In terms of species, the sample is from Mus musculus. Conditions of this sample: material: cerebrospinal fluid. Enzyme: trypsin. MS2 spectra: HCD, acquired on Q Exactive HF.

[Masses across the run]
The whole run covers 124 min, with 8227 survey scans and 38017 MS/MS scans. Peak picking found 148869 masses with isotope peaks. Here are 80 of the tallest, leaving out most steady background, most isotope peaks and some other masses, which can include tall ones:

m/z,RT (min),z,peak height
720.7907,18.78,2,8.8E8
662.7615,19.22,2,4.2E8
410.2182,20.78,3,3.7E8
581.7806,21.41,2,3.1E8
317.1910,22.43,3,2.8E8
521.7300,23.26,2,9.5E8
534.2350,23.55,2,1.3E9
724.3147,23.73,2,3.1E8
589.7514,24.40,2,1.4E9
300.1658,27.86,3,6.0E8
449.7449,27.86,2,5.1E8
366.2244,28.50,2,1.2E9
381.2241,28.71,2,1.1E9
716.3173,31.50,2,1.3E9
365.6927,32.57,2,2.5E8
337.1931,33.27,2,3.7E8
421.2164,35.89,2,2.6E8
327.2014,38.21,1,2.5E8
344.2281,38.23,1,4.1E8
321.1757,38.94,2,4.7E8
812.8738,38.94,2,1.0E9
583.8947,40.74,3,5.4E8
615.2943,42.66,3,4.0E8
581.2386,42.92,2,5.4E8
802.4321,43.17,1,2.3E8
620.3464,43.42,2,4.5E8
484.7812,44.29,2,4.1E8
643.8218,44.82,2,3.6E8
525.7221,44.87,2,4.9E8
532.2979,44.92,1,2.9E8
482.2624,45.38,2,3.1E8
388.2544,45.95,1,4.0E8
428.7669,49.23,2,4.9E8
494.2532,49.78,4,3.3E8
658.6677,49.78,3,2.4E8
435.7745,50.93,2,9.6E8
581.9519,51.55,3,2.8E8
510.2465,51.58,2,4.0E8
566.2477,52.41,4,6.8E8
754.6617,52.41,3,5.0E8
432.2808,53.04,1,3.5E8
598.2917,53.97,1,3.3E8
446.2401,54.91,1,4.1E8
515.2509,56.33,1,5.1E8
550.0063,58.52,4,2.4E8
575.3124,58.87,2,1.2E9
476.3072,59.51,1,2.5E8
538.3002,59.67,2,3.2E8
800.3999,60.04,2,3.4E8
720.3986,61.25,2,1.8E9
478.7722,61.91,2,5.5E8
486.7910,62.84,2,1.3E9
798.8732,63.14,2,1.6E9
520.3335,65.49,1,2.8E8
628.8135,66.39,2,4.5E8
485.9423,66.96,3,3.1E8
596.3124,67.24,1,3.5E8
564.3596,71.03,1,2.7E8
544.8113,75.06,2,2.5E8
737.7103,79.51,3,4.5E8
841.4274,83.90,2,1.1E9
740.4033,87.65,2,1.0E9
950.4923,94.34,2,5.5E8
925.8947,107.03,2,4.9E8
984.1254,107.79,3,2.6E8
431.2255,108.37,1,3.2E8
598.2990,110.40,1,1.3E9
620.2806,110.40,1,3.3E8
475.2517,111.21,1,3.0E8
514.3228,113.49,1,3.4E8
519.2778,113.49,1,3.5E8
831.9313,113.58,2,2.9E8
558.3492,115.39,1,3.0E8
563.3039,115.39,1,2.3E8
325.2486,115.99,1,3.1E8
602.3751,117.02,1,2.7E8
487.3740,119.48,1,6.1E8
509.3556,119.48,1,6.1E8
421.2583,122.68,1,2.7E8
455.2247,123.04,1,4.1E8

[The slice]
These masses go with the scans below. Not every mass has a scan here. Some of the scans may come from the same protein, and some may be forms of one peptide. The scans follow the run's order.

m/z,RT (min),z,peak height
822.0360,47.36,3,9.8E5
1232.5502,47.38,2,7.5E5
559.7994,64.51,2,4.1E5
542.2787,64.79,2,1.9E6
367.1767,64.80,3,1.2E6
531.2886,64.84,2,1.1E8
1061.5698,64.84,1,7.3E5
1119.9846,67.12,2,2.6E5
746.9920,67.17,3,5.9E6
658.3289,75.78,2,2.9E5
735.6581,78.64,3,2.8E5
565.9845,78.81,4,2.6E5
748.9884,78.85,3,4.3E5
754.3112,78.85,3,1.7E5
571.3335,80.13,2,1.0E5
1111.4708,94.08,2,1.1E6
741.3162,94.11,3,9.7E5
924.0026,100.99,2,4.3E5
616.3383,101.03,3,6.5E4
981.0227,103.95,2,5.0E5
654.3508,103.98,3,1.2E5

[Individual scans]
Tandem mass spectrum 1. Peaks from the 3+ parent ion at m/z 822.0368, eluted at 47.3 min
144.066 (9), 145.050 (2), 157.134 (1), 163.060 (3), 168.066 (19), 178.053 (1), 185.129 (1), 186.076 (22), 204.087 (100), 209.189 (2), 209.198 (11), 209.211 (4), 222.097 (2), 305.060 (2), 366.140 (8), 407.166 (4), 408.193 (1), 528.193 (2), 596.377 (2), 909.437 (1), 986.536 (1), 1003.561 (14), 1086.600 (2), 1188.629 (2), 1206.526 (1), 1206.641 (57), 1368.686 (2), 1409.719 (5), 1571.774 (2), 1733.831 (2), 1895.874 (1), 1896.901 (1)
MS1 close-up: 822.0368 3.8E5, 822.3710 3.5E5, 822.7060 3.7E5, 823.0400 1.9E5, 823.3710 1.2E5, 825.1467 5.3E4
What each peak is:
- 408.193: y3 +TC(+57.02)K
- 185.129: b2 +AI
- 596.377: b6
- 157.134: a2
- 144.066: oxonium HexNAc fragment
- 168.066: oxonium HexNAc-2H2O
- 186.076: oxonium HexNAc-H2O
- 204.087: oxonium HexNAc
- 366.140: oxonium HexHexNAc
- 528.193: oxonium Hex2HexNAc
- 1003.561: Y0
- 1206.641: Y1
- 1409.719: Y2
- 1571.774: Y3
- 1733.831: Y4
- 1895.874: Y5
Hits:
1. AIIAN(+1460.53)LTC(+57.02)K (prob. 90%)
Protein: Autotaxin (Enpp2, Q9R1E6)

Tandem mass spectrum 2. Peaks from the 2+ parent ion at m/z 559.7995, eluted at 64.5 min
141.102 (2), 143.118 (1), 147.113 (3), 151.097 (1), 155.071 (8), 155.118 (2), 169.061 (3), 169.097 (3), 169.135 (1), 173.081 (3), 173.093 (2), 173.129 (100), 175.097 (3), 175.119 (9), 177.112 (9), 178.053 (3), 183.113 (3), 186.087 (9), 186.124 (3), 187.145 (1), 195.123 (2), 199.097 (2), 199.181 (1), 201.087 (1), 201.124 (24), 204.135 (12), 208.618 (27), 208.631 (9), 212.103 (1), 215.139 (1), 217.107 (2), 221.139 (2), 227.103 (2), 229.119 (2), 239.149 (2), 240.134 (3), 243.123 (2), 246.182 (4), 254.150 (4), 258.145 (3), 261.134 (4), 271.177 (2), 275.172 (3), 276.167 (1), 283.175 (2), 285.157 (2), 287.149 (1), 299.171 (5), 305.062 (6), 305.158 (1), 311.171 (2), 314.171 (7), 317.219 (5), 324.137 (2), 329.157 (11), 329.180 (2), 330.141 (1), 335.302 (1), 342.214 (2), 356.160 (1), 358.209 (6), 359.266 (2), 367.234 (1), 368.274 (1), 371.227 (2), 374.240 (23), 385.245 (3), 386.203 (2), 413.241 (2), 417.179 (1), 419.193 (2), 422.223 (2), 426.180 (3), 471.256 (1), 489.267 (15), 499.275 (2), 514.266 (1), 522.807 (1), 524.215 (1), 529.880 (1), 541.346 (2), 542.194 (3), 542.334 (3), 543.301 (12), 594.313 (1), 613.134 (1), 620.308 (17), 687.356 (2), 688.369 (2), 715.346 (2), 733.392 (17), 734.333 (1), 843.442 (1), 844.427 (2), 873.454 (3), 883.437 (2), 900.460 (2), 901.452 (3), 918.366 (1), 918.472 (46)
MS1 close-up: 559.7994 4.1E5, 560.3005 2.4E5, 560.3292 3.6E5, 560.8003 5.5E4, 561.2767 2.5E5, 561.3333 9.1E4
What each peak is:
- 204.135: y1 +K(+57.02)
- 317.219: y2 +L
- 374.240: y3 +G
- 489.267: y4 +D
- 620.308: y5 +M
- 733.392: y6 +L
- 918.472: y8 +GQ
- 201.124: b2 +TV
- 258.145: b3 +G
- 386.203: b4 +Q
- 186.124: y1-18
- 471.256: y4-18
- 843.442: y7-18
- 844.427: y7-17
- 422.223: y7-18(2+)
- 900.460: y8-18
- 901.452: y8-17
- 183.113: b2-18
- 240.134: b3-18
- 173.129: a2
- 358.209: a4
- 186.087: int GQ
- 285.157: int VGQ
- 299.171: int GQL
- 417.179: int LMDG
Hits:
1. TVGQLMDGLK(+57.02) (prob. 75%)
Protein: Autotaxin (Enpp2, Q9R1E6), if the peptide is right

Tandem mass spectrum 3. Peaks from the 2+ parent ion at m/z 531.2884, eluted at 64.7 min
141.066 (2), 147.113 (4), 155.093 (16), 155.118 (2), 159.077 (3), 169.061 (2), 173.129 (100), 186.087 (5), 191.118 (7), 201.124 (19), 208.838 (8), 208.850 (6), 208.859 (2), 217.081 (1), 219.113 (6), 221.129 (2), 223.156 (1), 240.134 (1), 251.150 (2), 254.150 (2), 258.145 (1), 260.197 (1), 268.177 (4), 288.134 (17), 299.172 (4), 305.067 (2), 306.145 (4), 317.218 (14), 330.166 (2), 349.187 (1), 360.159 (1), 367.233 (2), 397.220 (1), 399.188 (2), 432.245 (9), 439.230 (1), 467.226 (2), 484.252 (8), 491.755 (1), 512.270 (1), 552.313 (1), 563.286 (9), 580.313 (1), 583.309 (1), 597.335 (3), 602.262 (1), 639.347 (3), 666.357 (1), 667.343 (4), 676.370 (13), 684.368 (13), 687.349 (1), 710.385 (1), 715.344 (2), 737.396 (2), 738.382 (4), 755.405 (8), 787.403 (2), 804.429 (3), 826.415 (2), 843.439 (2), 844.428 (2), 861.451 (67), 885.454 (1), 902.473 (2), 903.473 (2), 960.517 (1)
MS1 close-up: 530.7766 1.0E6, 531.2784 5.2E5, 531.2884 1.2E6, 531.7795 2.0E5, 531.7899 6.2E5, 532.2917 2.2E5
What each peak is:
- 147.113: y1 +K
- 260.197: y2 +L
- 317.218: y3 +G
- 432.245: y4 +D
- 563.286: y5 +M
- 676.370: y6 +L
- 804.429: y7 +Q
- 861.451: y8 +G
- 960.517: y9 +V
- 201.124: b2 +TV
- 258.145: b3 +G
- 787.403: y7-17
- 843.439: y8-18
- 844.428: y8-17
- 240.134: b3-18
- 173.129: a2
- 186.087: int GQ
- 299.172: int GQL
- 360.159: int LMD
Hits:
1. TVGQLMDGLK (prob. 99%)
Protein: Autotaxin (Enpp2, Q9R1E6)

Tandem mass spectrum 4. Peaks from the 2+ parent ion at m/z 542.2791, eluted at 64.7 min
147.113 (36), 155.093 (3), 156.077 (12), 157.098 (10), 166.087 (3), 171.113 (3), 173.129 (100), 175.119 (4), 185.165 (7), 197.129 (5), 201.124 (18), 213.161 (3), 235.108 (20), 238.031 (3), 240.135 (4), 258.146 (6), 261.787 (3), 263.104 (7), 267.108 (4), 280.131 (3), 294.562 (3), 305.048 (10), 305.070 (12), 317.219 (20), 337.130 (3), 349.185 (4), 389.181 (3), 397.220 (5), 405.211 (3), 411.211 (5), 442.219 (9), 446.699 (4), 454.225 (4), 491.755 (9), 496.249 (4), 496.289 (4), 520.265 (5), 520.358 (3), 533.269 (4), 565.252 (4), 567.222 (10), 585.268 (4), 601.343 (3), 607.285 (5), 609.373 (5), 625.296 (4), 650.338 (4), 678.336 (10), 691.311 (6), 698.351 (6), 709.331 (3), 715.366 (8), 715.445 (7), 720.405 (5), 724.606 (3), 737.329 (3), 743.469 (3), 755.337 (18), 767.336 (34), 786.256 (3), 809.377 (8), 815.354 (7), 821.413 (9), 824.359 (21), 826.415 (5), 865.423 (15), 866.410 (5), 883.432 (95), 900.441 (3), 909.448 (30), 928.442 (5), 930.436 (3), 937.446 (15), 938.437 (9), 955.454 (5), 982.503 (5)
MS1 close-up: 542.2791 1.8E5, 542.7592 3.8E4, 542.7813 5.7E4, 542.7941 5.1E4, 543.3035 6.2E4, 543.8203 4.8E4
Compared with scan 3, the neutral mass is about 21.98 Da heavier. Recurring here: that scan's b2, b3, y1 and y3. Shifted by that mass: scan 3's y4 to 454.225, y5 to 585.268, y6 to 698.351, y7 to 826.415, y8 to 883.432.
What each peak is:
- 147.113: y1 +K
- 317.219: y3 +GL
- 454.225: y4 +D(+21.98)
- 585.268: y5 +M
- 698.351: y6 +L
- 826.415: y7 +Q
- 883.432: y8 +G
- 442.219: y8(2+)
- 982.503: y9 +V
- 491.755: y9(2+)
- 201.124: b2 +TV
- 258.146: b3 +G
- 767.336: b7
- 824.359: b8 +G
- 937.446: b9 +L
- 809.377: y7-17
- 865.423: y8-18
- 866.410: y8-17
- 240.135: b3-18
- 173.129: a2
- 909.448: a9
- 533.269: parent-18(2+)
- 157.098: int VG
- 171.113: int GL
Hits:
1. TVGQLMDGLK with a sodium ion in place of a proton (+21.982 Da) (unlocalised) (prob. 90%)
Protein: Autotaxin (Enpp2, Q9R1E6)

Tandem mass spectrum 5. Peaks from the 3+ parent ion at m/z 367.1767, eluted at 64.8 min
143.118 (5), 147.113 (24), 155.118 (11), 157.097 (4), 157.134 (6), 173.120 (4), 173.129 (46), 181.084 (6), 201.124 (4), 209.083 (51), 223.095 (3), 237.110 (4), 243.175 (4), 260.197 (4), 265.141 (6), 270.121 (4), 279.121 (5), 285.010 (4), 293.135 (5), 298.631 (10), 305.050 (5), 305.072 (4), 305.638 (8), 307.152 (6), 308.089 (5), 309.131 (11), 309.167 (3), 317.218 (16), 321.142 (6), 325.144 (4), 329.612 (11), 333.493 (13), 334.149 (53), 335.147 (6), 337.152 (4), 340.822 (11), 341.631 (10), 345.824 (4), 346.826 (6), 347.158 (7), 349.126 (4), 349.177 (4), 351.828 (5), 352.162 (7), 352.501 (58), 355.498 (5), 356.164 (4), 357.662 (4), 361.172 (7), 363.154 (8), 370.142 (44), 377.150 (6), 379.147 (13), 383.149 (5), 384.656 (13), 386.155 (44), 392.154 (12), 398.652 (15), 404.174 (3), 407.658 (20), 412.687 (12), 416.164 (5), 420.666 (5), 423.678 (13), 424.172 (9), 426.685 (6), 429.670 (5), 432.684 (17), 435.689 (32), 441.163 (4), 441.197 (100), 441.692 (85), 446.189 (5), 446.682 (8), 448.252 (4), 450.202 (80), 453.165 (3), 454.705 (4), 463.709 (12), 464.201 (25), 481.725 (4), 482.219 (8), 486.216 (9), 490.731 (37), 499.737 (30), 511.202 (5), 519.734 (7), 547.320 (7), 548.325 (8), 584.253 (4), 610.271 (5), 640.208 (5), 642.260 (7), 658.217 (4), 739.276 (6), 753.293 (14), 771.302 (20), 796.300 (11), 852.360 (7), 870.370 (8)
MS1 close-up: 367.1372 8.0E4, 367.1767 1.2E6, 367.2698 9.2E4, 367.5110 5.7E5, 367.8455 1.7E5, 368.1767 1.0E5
Against scan 3, the neutral mass is about 37.95 Da heavier. Recurring here: that scan's b2, y1, y2 and y3.
What each peak is:
- 147.113: y1 +K
- 260.197: y2 +L
- 317.218: y3 +G
- 357.662: y6(2+) +LMD(+37.95)
- 450.202: y8(2+) +GQ
- 499.737: y9(2+) +V
- 333.493: y9(3+)
- 201.124: b2 +TV
- 453.165: y4-17
- 412.687: y7-18(2+)
- 441.197: y8-18(2+)
- 441.692: y8-17(2+)
- 490.731: y9-18(2+)
- 173.129: a2
- 361.172: parent-18(3+)
Hits:
1. TVGQLMDGLK, carrying a calcium ion in place of two protons (+37.947 Da) at an undetermined site (prob. 90%)
Protein: Autotaxin (Enpp2, Q9R1E6)

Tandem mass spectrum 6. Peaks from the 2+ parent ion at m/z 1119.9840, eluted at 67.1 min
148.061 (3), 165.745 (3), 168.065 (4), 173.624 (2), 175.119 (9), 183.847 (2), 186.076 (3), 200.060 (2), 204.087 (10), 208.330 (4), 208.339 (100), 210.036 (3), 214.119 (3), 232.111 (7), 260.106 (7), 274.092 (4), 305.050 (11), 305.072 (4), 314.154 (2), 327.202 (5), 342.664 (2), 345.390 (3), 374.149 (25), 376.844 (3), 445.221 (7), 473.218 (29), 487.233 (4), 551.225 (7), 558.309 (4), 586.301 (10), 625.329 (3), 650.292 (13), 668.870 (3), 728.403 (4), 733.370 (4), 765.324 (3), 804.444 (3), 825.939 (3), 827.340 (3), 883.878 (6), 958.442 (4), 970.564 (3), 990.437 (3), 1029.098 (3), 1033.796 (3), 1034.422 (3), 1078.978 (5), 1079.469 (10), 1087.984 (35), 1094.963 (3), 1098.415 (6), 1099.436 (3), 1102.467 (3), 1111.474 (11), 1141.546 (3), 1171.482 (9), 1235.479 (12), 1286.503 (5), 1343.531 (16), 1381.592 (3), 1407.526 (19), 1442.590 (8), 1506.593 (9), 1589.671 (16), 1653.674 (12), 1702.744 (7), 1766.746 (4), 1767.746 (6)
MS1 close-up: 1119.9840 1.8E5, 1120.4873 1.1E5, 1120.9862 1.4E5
What each peak is:
- 175.119: y1 +R
- 551.225: y4 +TC(+57.02)D
- 650.292: y5 +V
- 765.324: y6 +D
- 1098.415: y9 +GM(+15.99)E
- 1235.479: y10 +H
- 1407.526: y12 +GD
- 1506.593: y13 +V
- 1653.674: y14 +F
- 827.340: y14(2+)
- 1766.746: y15 +I
- 883.878: y15(2+)
- 990.437: y17(2+) +NV
- 260.106: b2 +C(+57.02)V
- 374.149: b3 +N
- 473.218: b4 +V
- 586.301: b5 +I
- 733.370: b6 +F
- 1141.546: b10
- 1589.671: b14
- 1034.422: y9-64
- 1171.482: y10-64
- 1286.503: y11-64
- 1343.531: y12-64
- 1442.590: y13-64
- 1702.744: y15-64
- 232.111: a2
- 445.221: a4
- 558.309: a5
- 1087.984: parent-64(2+)
- 1111.474: parent-17(2+)
- 327.202: int NVI
- 1767.746: y15 isotope
Hits:
1. C(+57.02)VNVIFVGDHGM(+15.99)EDVTC(+57.02)DR (prob. 99%)
Protein: Autotaxin (Enpp2, Q9R1E6)

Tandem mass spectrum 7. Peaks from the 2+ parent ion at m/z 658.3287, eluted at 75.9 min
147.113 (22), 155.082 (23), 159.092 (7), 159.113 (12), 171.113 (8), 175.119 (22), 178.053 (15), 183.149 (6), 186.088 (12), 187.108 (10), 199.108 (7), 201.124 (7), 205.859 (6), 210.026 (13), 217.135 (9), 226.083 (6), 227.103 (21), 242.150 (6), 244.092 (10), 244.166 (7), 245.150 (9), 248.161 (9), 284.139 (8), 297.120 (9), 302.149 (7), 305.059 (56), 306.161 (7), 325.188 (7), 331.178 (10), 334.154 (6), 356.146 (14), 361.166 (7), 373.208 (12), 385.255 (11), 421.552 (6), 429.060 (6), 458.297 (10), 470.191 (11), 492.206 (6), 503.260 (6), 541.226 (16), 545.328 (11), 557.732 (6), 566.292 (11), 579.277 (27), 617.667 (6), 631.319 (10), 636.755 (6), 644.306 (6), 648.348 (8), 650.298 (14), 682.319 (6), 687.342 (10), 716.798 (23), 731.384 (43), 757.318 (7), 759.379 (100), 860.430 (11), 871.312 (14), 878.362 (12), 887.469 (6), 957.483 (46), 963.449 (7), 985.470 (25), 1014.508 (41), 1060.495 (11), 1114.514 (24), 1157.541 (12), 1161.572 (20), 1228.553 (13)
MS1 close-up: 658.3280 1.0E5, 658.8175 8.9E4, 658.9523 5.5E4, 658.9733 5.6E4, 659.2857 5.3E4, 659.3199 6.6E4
What each peak is:
- 175.119: y1 +R
- 385.255: y3 +PL
- 731.384: y6 +MTN
- 860.430: y7 +E
- 957.483: y8 +P
- 1014.508: y9 +G
- 1161.572: y10 +F
- 155.082: b2 +GP
- 302.149: b3 +F
- 284.139: b3-18
- 325.188: int NPL
Hits:
1. GPFGPEMTNPLR (prob. 99%)
Protein: Autotaxin (Enpp2, Q9R1E6)

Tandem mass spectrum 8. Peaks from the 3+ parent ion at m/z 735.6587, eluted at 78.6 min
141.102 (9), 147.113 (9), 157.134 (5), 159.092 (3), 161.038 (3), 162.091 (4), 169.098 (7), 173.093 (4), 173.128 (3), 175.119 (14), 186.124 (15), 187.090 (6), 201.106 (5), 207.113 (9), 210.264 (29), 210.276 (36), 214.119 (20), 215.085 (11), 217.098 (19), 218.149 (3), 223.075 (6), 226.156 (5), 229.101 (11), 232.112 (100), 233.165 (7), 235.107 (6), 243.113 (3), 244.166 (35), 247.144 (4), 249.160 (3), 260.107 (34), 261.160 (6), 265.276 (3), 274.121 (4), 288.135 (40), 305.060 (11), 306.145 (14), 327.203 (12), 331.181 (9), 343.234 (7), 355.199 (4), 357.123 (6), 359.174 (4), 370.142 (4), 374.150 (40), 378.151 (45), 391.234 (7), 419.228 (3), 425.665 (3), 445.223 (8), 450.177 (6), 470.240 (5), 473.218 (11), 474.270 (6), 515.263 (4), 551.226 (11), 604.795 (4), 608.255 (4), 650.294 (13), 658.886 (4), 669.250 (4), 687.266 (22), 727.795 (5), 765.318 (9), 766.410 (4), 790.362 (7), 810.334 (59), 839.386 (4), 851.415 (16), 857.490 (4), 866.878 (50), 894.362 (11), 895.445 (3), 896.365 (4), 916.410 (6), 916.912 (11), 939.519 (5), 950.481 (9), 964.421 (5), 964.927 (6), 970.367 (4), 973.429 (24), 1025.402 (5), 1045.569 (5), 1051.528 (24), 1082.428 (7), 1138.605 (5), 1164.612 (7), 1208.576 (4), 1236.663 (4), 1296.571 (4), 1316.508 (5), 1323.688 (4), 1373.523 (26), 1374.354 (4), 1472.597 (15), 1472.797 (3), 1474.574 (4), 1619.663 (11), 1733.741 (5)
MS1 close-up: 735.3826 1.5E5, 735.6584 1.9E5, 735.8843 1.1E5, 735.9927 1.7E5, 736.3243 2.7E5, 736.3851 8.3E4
Relative to scan 6, the neutral mass is about 34.00 Da lighter. Shared peaks include that scan's b2, b3, b4, y1, y4, y5 and y6. Moved by the same mass, divided by the ion's charge: that scan's y12 to 1373.523, y13 to 1472.597, y14 to 1619.663, y14(2+) to 810.334, y15(2+) to 866.878.
What each peak is:
- 175.119: y1 +R
- 450.177: y3 +C(+57.02)D
- 551.226: y4 +T
- 650.294: y5 +V
- 765.318: y6 +D
- 894.362: y7 +E
- 1025.402: y8 +M
- 1082.428: y9 +G
- 1316.508: y11 +D(-18.01)H
- 1373.523: y12 +G
- 687.266: y12(2+)
- 1472.597: y13 +V
- 1619.663: y14 +F
- 810.334: y14(2+)
- 866.878: y15(2+) +I
- 916.410: y16(2+) +V
- 973.429: y17(2+) +N
- 260.107: b2 +C(+57.02)V
- 374.150: b3 +N
- 473.218: b4 +V
- 727.795: y13-18(2+)
- 964.421: y17-18(2+)
- 964.927: y17-17(2+)
- 357.123: b3-17
- 232.112: a2
- 445.223: a4
- 186.124: int VN-28
- 214.119: int VN
- 233.165: int IF-28
- 247.144: int FV
- 261.160: int IF
- 327.203: int NVI
- 474.270: int NVIF
- 916.912: y16(2+) isotope
Hits:
1. C(+57.02)VNVIFVGD(-18.01)HGMEDVTC(+57.02)DR (prob. 85%)
Protein: Autotaxin (Enpp2, Q9R1E6)

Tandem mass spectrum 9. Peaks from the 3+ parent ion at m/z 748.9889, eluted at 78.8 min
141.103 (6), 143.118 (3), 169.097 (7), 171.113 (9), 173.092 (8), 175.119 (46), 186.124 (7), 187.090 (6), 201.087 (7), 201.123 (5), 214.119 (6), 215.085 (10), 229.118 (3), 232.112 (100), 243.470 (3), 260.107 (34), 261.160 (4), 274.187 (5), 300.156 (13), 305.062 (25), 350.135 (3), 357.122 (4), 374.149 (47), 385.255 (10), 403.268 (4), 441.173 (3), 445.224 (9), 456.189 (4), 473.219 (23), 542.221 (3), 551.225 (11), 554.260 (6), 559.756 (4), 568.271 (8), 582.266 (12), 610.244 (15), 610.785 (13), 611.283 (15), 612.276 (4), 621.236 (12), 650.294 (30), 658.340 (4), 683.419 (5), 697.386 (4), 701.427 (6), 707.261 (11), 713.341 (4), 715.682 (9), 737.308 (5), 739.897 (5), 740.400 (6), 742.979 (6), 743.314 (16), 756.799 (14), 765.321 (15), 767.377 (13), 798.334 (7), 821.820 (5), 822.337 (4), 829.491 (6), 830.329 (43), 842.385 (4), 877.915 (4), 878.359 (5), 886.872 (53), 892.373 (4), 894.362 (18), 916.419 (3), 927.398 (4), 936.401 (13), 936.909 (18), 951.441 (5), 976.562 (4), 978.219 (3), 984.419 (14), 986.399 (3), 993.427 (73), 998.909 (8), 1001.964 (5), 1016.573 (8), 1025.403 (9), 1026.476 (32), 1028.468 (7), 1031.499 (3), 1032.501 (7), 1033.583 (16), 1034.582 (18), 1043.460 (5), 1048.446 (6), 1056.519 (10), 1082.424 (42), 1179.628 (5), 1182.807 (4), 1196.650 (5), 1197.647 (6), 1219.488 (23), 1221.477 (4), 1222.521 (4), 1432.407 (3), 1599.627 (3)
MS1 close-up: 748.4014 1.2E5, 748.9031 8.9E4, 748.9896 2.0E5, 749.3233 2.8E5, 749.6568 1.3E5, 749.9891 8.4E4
Against scan 6, the neutral mass is about 5.99 Da heavier. The peaks in common include that scan's b2, b3, b4, y1, y4, y5 and y6. Moved by the same mass, divided by the ion's charge: scan 6's y14(2+) to 830.329, y15(2+) to 886.872, y17(2+) to 993.427.
What each peak is:
- 175.119: y1 +R
- 551.225: y4 +TC(+57.02)D
- 650.294: y5 +V
- 765.321: y6 +D
- 894.362: y7 +E
- 1025.403: y8 +M
- 1082.424: y9 +G
- 1219.488: y10 +H
- 610.244: y10(2+)
- 707.261: y12(2+) +GD(+21.98)
- 756.799: y13(2+) +V
- 830.329: y14(2+) +F
- 886.872: y15(2+) +I
- 936.401: y16(2+) +V
- 993.427: y17(2+) +N
- 260.107: b2 +C(+57.02)V
- 374.149: b3 +N
- 473.219: b4 +V
- 1026.476: b9
- 582.266: b10(2+) +H
- 610.785: b11(2+) +G
- 798.334: b14(2+) +MED
- 821.820: y14-17(2+)
- 878.359: y15-17(2+)
- 927.398: y16-18(2+)
- 984.419: y17-18(2+)
- 357.122: b3-17
- 456.189: b4-17
- 232.112: a2
- 445.224: a4
- 742.979: parent-18(3+)
- 743.314: parent-17(3+)
- 186.124: int VN-28
- 201.123: int VT
- 214.119: int VN
- 261.160: int IF
- 441.173: int FVGD(+21.98)
- 611.283: b11(2+) isotope
- 936.909: y16(2+) isotope
Hits:
1. C(+57.02)VNVIFVGDHGMEDVTC(+57.02)DR and a sodium ion in place of a proton (+21.982 Da), position not fixed by the fragments (prob. 90%)
Protein: Autotaxin (Enpp2, Q9R1E6)

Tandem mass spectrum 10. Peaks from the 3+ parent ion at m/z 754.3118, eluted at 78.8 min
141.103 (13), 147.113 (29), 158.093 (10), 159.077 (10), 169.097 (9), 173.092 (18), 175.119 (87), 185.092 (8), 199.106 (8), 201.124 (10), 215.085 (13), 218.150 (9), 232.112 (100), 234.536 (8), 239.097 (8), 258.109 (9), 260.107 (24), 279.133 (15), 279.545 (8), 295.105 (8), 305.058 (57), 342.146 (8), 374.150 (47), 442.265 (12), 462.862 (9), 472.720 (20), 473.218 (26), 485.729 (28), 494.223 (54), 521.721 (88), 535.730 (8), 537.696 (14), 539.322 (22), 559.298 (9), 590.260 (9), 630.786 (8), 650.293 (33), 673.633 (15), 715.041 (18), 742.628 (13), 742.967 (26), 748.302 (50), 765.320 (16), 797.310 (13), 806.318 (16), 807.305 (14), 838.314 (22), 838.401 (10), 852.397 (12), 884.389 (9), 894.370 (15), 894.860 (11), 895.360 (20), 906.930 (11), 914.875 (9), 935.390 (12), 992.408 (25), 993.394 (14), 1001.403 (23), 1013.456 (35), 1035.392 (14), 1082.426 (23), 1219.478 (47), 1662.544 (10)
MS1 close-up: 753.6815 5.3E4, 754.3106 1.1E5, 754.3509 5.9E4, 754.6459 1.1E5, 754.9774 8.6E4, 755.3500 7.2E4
Compared with scan 9, this peptide measures about 15.97 Da heavier. Recurring here: scan 9's b3, b4, y1, y5, y6, y7, y9 and y10. Moved by the same mass, divided by the ion's charge: that scan's b10(2+) to 590.260, b14(2+) to 806.318, y14(2+) to 838.314, y15(2+) to 894.860.
What each peak is:
- 175.119: y1 +R
- 650.293: y5
- 765.320: y6 +D
- 894.370: y7 +E
- 1082.426: y9 +GM
- 1219.478: y10 +H
- 838.314: y14(2+)
- 894.860: y15(2+) +I
- 260.107: b2 +C(+57.02)V
- 374.150: b3 +N
- 473.218: b4 +V
- 590.260: b10(2+)
- 806.318: b14(2+)
- 158.093: y1-17
- 935.390: y16-18(2+)
- 992.408: y17-18(2+)
- 797.310: b14-18(2+)
- 1035.392: b18-17(2+)
- 232.112: a2
- 748.302: parent-18(3+)
- 201.124: int VT
- 895.360: y15(2+) isotope
Hits:
1. C(+57.02)VNVIFVGDHGMEDVTC(+57.02)DR + a potassium ion in place of a proton (+37.956 Da) (site open) (prob. 90%)
Protein: Autotaxin (Enpp2, Q9R1E6)

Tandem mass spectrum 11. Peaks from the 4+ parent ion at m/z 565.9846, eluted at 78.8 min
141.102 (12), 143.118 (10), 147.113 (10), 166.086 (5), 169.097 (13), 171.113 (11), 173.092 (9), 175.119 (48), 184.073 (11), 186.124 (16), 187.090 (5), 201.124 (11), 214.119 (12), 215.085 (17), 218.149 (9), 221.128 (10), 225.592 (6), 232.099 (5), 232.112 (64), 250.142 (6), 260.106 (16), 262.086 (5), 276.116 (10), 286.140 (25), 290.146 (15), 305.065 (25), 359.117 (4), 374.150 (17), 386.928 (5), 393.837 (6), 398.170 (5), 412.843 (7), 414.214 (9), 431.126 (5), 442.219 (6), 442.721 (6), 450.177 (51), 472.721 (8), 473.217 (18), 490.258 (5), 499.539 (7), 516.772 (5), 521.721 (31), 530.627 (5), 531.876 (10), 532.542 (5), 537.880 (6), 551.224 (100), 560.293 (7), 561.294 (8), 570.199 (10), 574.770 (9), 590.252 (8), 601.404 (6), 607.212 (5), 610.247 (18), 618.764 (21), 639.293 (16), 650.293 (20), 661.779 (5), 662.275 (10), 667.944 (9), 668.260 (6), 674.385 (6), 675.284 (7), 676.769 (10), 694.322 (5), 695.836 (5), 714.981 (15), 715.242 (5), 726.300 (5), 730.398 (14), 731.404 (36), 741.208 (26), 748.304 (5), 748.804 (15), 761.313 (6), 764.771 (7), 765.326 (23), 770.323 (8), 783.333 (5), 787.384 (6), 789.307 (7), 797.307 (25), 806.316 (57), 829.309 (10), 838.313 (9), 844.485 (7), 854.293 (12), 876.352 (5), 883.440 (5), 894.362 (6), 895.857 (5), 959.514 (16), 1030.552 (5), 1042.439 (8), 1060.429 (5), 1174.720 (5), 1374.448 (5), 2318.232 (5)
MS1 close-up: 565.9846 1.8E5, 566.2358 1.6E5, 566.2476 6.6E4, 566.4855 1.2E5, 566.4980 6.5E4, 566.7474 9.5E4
Same neutral mass as scan 10, in a different charge state and at about the same time. A modification may sit on another residue here, which would move the fragments between the two sites. Recurring here: scan 10's b4, b10(2+), b14(2+), y1, y5, y6, y7 and y14(2+).
What each peak is:
- 175.119: y1 +R
- 290.146: y2 +D
- 450.177: y3 +C(+57.02)
- 225.592: y3(2+)
- 551.224: y4 +T
- 276.116: y4(2+)
- 650.293: y5 +V
- 765.326: y6 +D
- 894.362: y7 +E
- 610.247: y10(2+) +HGM
- 715.242: y12(2+) +GD(+37.95)
- 764.771: y13(2+) +V
- 838.313: y14(2+) +F
- 667.944: y17(3+) +NVI
- 260.106: b2 +C(+57.02)V
- 374.150: b3 +N
- 473.217: b4 +V
- 1042.439: b9
- 590.252: b10(2+) +H
- 618.764: b11(2+) +G
- 748.804: b13(2+) +ME
- 806.316: b14(2+) +D
- 876.352: y7-18
- 829.309: y14-18(2+)
- 675.284: b12-18(2+)
- 797.307: b14-18(2+)
- 232.112: a2
- 186.124: int VN-28
- 201.124: int VT
- 214.119: int VN
- 262.086: int TC(+57.02)
Hits:
1. C(+57.02)VNVIFVGDHGMEDVTC(+57.02)DR and a calcium ion in place of two protons (+37.947 Da), position not fixed by the fragments (prob. 90%)
Protein: Autotaxin (Enpp2, Q9R1E6)

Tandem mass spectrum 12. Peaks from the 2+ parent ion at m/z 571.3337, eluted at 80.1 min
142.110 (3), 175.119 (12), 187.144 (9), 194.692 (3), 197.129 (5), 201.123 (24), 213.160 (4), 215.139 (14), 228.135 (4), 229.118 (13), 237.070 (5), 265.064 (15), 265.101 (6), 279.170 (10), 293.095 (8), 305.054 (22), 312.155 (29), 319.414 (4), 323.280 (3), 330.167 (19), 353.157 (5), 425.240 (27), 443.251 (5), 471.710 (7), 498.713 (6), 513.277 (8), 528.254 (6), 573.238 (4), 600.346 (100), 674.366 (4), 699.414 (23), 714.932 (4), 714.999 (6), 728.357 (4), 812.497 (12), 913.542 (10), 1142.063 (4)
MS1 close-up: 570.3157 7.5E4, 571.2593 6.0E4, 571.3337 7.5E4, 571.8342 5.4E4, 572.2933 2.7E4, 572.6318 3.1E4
What each peak is:
- 175.119: y1 +R
- 600.346: y6
- 699.414: y7 +V
- 812.497: y8 +L
- 913.542: y9 +T
- 229.118: b2 +DI
- 330.167: b3 +T
- 443.251: b4 +L
- 312.155: b3-18
- 425.240: b4-18
- 201.123: a2
- 187.144: int IT-28
- 197.129: int VP
- 213.160: int LV
- 215.139: int IT
Hits:
1. DITLVPGTLGR (prob. 99%)
Protein: Autotaxin (Enpp2, Q9R1E6)

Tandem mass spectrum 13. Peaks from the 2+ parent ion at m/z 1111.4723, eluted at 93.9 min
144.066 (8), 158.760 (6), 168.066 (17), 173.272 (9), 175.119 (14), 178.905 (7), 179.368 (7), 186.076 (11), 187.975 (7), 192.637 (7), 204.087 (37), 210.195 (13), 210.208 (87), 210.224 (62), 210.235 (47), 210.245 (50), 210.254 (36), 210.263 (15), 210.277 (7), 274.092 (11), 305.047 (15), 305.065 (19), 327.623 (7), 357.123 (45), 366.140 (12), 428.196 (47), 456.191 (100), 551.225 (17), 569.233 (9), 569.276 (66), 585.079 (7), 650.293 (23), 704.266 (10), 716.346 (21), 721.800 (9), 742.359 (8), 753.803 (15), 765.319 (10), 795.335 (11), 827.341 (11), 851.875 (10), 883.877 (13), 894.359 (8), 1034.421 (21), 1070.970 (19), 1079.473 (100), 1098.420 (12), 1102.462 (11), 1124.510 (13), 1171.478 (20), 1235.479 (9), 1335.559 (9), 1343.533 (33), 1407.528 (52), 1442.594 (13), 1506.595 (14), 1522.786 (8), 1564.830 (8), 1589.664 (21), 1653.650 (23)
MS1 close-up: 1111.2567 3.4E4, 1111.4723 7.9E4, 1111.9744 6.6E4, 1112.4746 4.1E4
Compared with scan 6, the neutral mass is about 17.02 Da lighter. Shared peaks include scan 6's y6, y9, y10, y12, y13, y14, y14(2+) and y15(2+). Moved by the same mass: that scan's b3 to 357.123, b4 to 456.191, b5 to 569.276, b6 to 716.346, b10 to 1124.510.
What each peak is:
- 175.119: y1 +R
- 551.225: y4 +TC(+57.02)D
- 650.293: y5 +V
- 765.319: y6 +D
- 894.359: y7 +E
- 1098.420: y9 +GM(+15.99)
- 1235.479: y10 +H
- 1407.528: y12 +GD
- 704.266: y12(2+)
- 1506.595: y13 +V
- 753.803: y13(2+)
- 1653.650: y14 +F
- 827.341: y14(2+)
- 883.877: y15(2+) +I
- 357.123: b3 +C(+57.02)VN(-17.03)
- 456.191: b4 +V
- 569.276: b5 +I
- 716.346: b6 +F
- 1124.510: b10
- 1034.421: y9-64
- 1171.478: y10-64
- 1343.533: y12-64
- 1442.594: y13-64
- 721.800: y13-64(2+)
- 1589.664: y14-64
- 795.335: y14-64(2+)
- 851.875: y15-64(2+)
- 428.196: a4
- 1079.473: parent-64(2+)
- 1102.462: parent-18(2+)
Hits:
1. C(+57.02)VN(-17.03)VIFVGDHGM(+15.99)EDVTC(+57.02)DR (prob. 75%)
Protein: Autotaxin (Enpp2, Q9R1E6), if the peptide is right

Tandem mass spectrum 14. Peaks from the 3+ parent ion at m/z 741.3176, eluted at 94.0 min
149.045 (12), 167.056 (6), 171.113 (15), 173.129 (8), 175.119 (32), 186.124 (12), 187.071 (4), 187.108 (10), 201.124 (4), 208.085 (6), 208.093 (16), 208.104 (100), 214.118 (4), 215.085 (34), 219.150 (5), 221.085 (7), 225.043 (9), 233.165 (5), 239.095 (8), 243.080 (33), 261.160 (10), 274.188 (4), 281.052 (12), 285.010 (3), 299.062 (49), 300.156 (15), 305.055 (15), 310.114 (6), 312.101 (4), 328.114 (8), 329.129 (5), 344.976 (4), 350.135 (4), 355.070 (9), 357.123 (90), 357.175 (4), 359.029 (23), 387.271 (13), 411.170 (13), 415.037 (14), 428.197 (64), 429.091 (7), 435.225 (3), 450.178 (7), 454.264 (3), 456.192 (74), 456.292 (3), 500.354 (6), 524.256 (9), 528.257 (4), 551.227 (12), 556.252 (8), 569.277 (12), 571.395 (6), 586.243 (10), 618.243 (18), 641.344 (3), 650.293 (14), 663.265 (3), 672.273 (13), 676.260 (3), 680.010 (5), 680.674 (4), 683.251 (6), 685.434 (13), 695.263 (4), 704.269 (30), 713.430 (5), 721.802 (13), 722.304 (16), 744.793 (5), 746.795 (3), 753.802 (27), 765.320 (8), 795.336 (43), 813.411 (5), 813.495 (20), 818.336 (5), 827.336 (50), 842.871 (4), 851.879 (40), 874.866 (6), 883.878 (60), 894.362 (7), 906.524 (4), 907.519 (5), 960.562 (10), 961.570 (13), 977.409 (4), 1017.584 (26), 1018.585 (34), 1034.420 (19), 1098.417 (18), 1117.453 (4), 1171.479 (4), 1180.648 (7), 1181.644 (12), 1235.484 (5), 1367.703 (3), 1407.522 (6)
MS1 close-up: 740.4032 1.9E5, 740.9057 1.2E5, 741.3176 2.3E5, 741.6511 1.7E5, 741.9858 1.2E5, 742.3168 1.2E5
Against scan 6, the neutral mass is about 17.02 Da lighter. Recurring here: scan 6's y4, y5, y6, y9, y10, y12, y14(2+) and y15(2+). Moved by the same mass: that scan's b2 to 243.080, b3 to 357.123, b4 to 456.192, b5 to 569.277.
What each peak is:
- 175.119: y1 +R
- 450.178: y3 +C(+57.02)D
- 551.227: y4 +T
- 650.293: y5 +V
- 765.320: y6 +D
- 894.362: y7 +E
- 1098.417: y9 +GM(+15.99)
- 1235.484: y10 +H
- 618.243: y10(2+)
- 1407.522: y12 +GD
- 704.269: y12(2+)
- 753.802: y13(2+) +V
- 827.336: y14(2+) +F
- 883.878: y15(2+) +I
- 243.080: b2 +C(+39.99)V
- 357.123: b3 +N
- 456.192: b4 +V
- 569.277: b5 +I
- 1034.420: y9-64
- 1171.479: y10-64
- 586.243: y10-64(2+)
- 672.273: y12-64(2+)
- 695.263: y12-18(2+)
- 721.802: y13-64(2+)
- 744.793: y13-18(2+)
- 795.336: y14-64(2+)
- 818.336: y14-18(2+)
- 851.879: y15-64(2+)
- 874.866: y15-18(2+)
- 215.085: a2
- 329.129: a3
- 428.197: a4
- 310.114: int GDH
- 722.304: y13-64(2+) isotope
Hits:
1. C(+39.99)VNVIFVGDHGM(+15.99)EDVTC(+57.02)DR (prob. 75%)
Protein: Autotaxin (Enpp2, Q9R1E6), if the peptide is right

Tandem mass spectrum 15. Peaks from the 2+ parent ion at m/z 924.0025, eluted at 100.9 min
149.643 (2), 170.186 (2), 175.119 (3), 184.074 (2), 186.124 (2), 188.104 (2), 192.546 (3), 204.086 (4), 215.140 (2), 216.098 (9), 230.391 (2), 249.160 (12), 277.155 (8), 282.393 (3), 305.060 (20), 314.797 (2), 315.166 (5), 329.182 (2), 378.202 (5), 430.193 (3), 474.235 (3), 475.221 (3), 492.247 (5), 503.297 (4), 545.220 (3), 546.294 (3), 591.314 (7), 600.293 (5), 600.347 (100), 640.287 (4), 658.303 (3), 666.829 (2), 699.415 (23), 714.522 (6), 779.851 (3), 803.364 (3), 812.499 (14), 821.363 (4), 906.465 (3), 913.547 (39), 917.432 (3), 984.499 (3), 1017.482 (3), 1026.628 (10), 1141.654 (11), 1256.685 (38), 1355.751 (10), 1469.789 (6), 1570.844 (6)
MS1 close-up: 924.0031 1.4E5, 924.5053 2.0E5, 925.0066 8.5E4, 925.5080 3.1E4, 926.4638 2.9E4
Against scan 12, the neutral mass is about 705.34 Da heavier. Recurring here: scan 12's y1, y6, y7, y8 and y9.
What each peak is:
- 175.119: y1 +R
- 503.297: y5
- 600.347: y6 +P
- 699.415: y7 +V
- 812.499: y8 +L
- 913.547: y9 +T
- 1026.628: y10 +I
- 1141.654: y11 +D
- 1256.685: y12 +D
- 1355.751: y13 +V
- 1469.789: y14 +N
- 1570.844: y15 +T
- 277.155: b2 +YL
- 378.202: b3 +T
- 492.247: b4 +N
- 591.314: b5 +V
- 821.363: b7 +DD
- 474.235: b4-18
- 475.221: b4-17
- 803.364: b7-18
- 917.432: b8-17
- 1017.482: b9-18
- 249.160: a2
- 188.104: int TN-28
- 215.140: int LT
- 216.098: int TN
- 315.166: int TNV
- 329.182: int LTN
- 430.193: int TNVD
Hits:
1. YLTNVDDITLVPGTLGR (prob. 99%)
Protein: Autotaxin (Enpp2, Q9R1E6)

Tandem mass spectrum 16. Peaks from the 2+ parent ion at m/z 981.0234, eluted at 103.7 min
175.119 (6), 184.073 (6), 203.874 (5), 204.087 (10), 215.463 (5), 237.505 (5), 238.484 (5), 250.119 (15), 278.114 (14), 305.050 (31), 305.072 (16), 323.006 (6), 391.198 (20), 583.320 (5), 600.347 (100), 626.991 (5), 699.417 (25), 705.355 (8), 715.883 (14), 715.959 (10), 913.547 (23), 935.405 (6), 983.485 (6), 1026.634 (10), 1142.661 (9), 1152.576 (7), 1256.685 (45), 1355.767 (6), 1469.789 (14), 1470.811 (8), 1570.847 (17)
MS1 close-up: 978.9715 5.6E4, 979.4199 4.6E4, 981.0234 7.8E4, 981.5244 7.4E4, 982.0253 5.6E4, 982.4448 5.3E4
Compared with scan 15, the neutral mass is about 114.04 Da heavier. The peaks in common include scan 15's y6, y7, y9, y10, y12, y13, y14 and y15. Moved by the same mass: that scan's b2 to 391.198 (b3 here), b5 to 705.355 (b6 here), b7 to 935.405 (b8 here).
What each peak is:
- 175.119: y1 +R
- 600.347: y6
- 699.417: y7 +V
- 913.547: y9 +TL
- 1026.634: y10 +I
- 1256.685: y12 +DD
- 1355.767: y13 +V
- 1469.789: y14 +N
- 1570.847: y15 +T
- 278.114: b2 +NY
- 391.198: b3 +L
- 705.355: b6 +TNV
- 935.405: b8 +DD
- 583.320: y6-17
- 250.119: a2
Hits:
1. NYLTNVDDITLVPGTLGR (prob. 99%)
Protein: Autotaxin (Enpp2, Q9R1E6)

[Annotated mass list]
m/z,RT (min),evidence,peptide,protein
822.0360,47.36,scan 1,AIIAN(+1460.53)LTC(+57.02)K,Enpp2
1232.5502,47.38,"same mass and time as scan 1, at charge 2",AIIAN(+1460.53)LTC(+57.02)K,Enpp2
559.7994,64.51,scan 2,TVGQLMDGLK(+57.02) (uncertain),"Enpp2, if the peptide is right"
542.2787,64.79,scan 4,"TVGQLMDGLK plus a sodium ion in place of a proton (+21.982 Da), site not determined",Enpp2
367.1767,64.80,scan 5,"TVGQLMDGLK plus a calcium ion in place of two protons (+37.947 Da), site not determined",Enpp2
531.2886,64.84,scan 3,TVGQLMDGLK,Enpp2
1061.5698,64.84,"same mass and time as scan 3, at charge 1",TVGQLMDGLK,Enpp2
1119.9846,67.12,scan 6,C(+57.02)VNVIFVGDHGM(+15.99)EDVTC(+57.02)DR,Enpp2
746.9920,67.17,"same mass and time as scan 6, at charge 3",C(+57.02)VNVIFVGDHGM(+15.99)EDVTC(+57.02)DR,Enpp2
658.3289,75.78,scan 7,GPFGPEMTNPLR,Enpp2
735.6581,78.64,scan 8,C(+57.02)VNVIFVGD(-18.01)HGMEDVTC(+57.02)DR,Enpp2
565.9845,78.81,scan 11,"C(+57.02)VNVIFVGDHGMEDVTC(+57.02)DR, carrying a calcium ion in place of two protons (+37.947 Da) at an undetermined site",Enpp2
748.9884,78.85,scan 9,"C(+57.02)VNVIFVGDHGMEDVTC(+57.02)DR and a sodium ion in place of a proton (+21.982 Da), position not fixed by the fragments",Enpp2
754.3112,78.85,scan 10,C(+57.02)VNVIFVGDHGMEDVTC(+57.02)DR with a potassium ion in place of a proton (+37.956 Da); the site is not settled,Enpp2
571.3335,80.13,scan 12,DITLVPGTLGR,Enpp2
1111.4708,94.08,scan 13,C(+57.02)VN(-17.03)VIFVGDHGM(+15.99)EDVTC(+57.02)DR (uncertain),"Enpp2, if the peptide is right"
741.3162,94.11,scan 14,C(+39.99)VNVIFVGDHGM(+15.99)EDVTC(+57.02)DR (uncertain),"Enpp2, if the peptide is right"
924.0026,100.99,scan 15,YLTNVDDITLVPGTLGR,Enpp2
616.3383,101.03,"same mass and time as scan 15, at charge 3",YLTNVDDITLVPGTLGR,Enpp2
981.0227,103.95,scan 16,NYLTNVDDITLVPGTLGR,Enpp2
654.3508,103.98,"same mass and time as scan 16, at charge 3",NYLTNVDDITLVPGTLGR,Enpp2

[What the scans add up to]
- Scans 1, 3, 4, 5, 6, 7, 8, 9, 10, 11, 12, 15 and 16: 7 peptides of Autotaxin (Enpp2, Q9R1E6). These scans cover residues 318-329, 334-343, 350-368, 374-391 and 406-414 of its 862 residues. Scans 2, 13 and 14 may belong here too.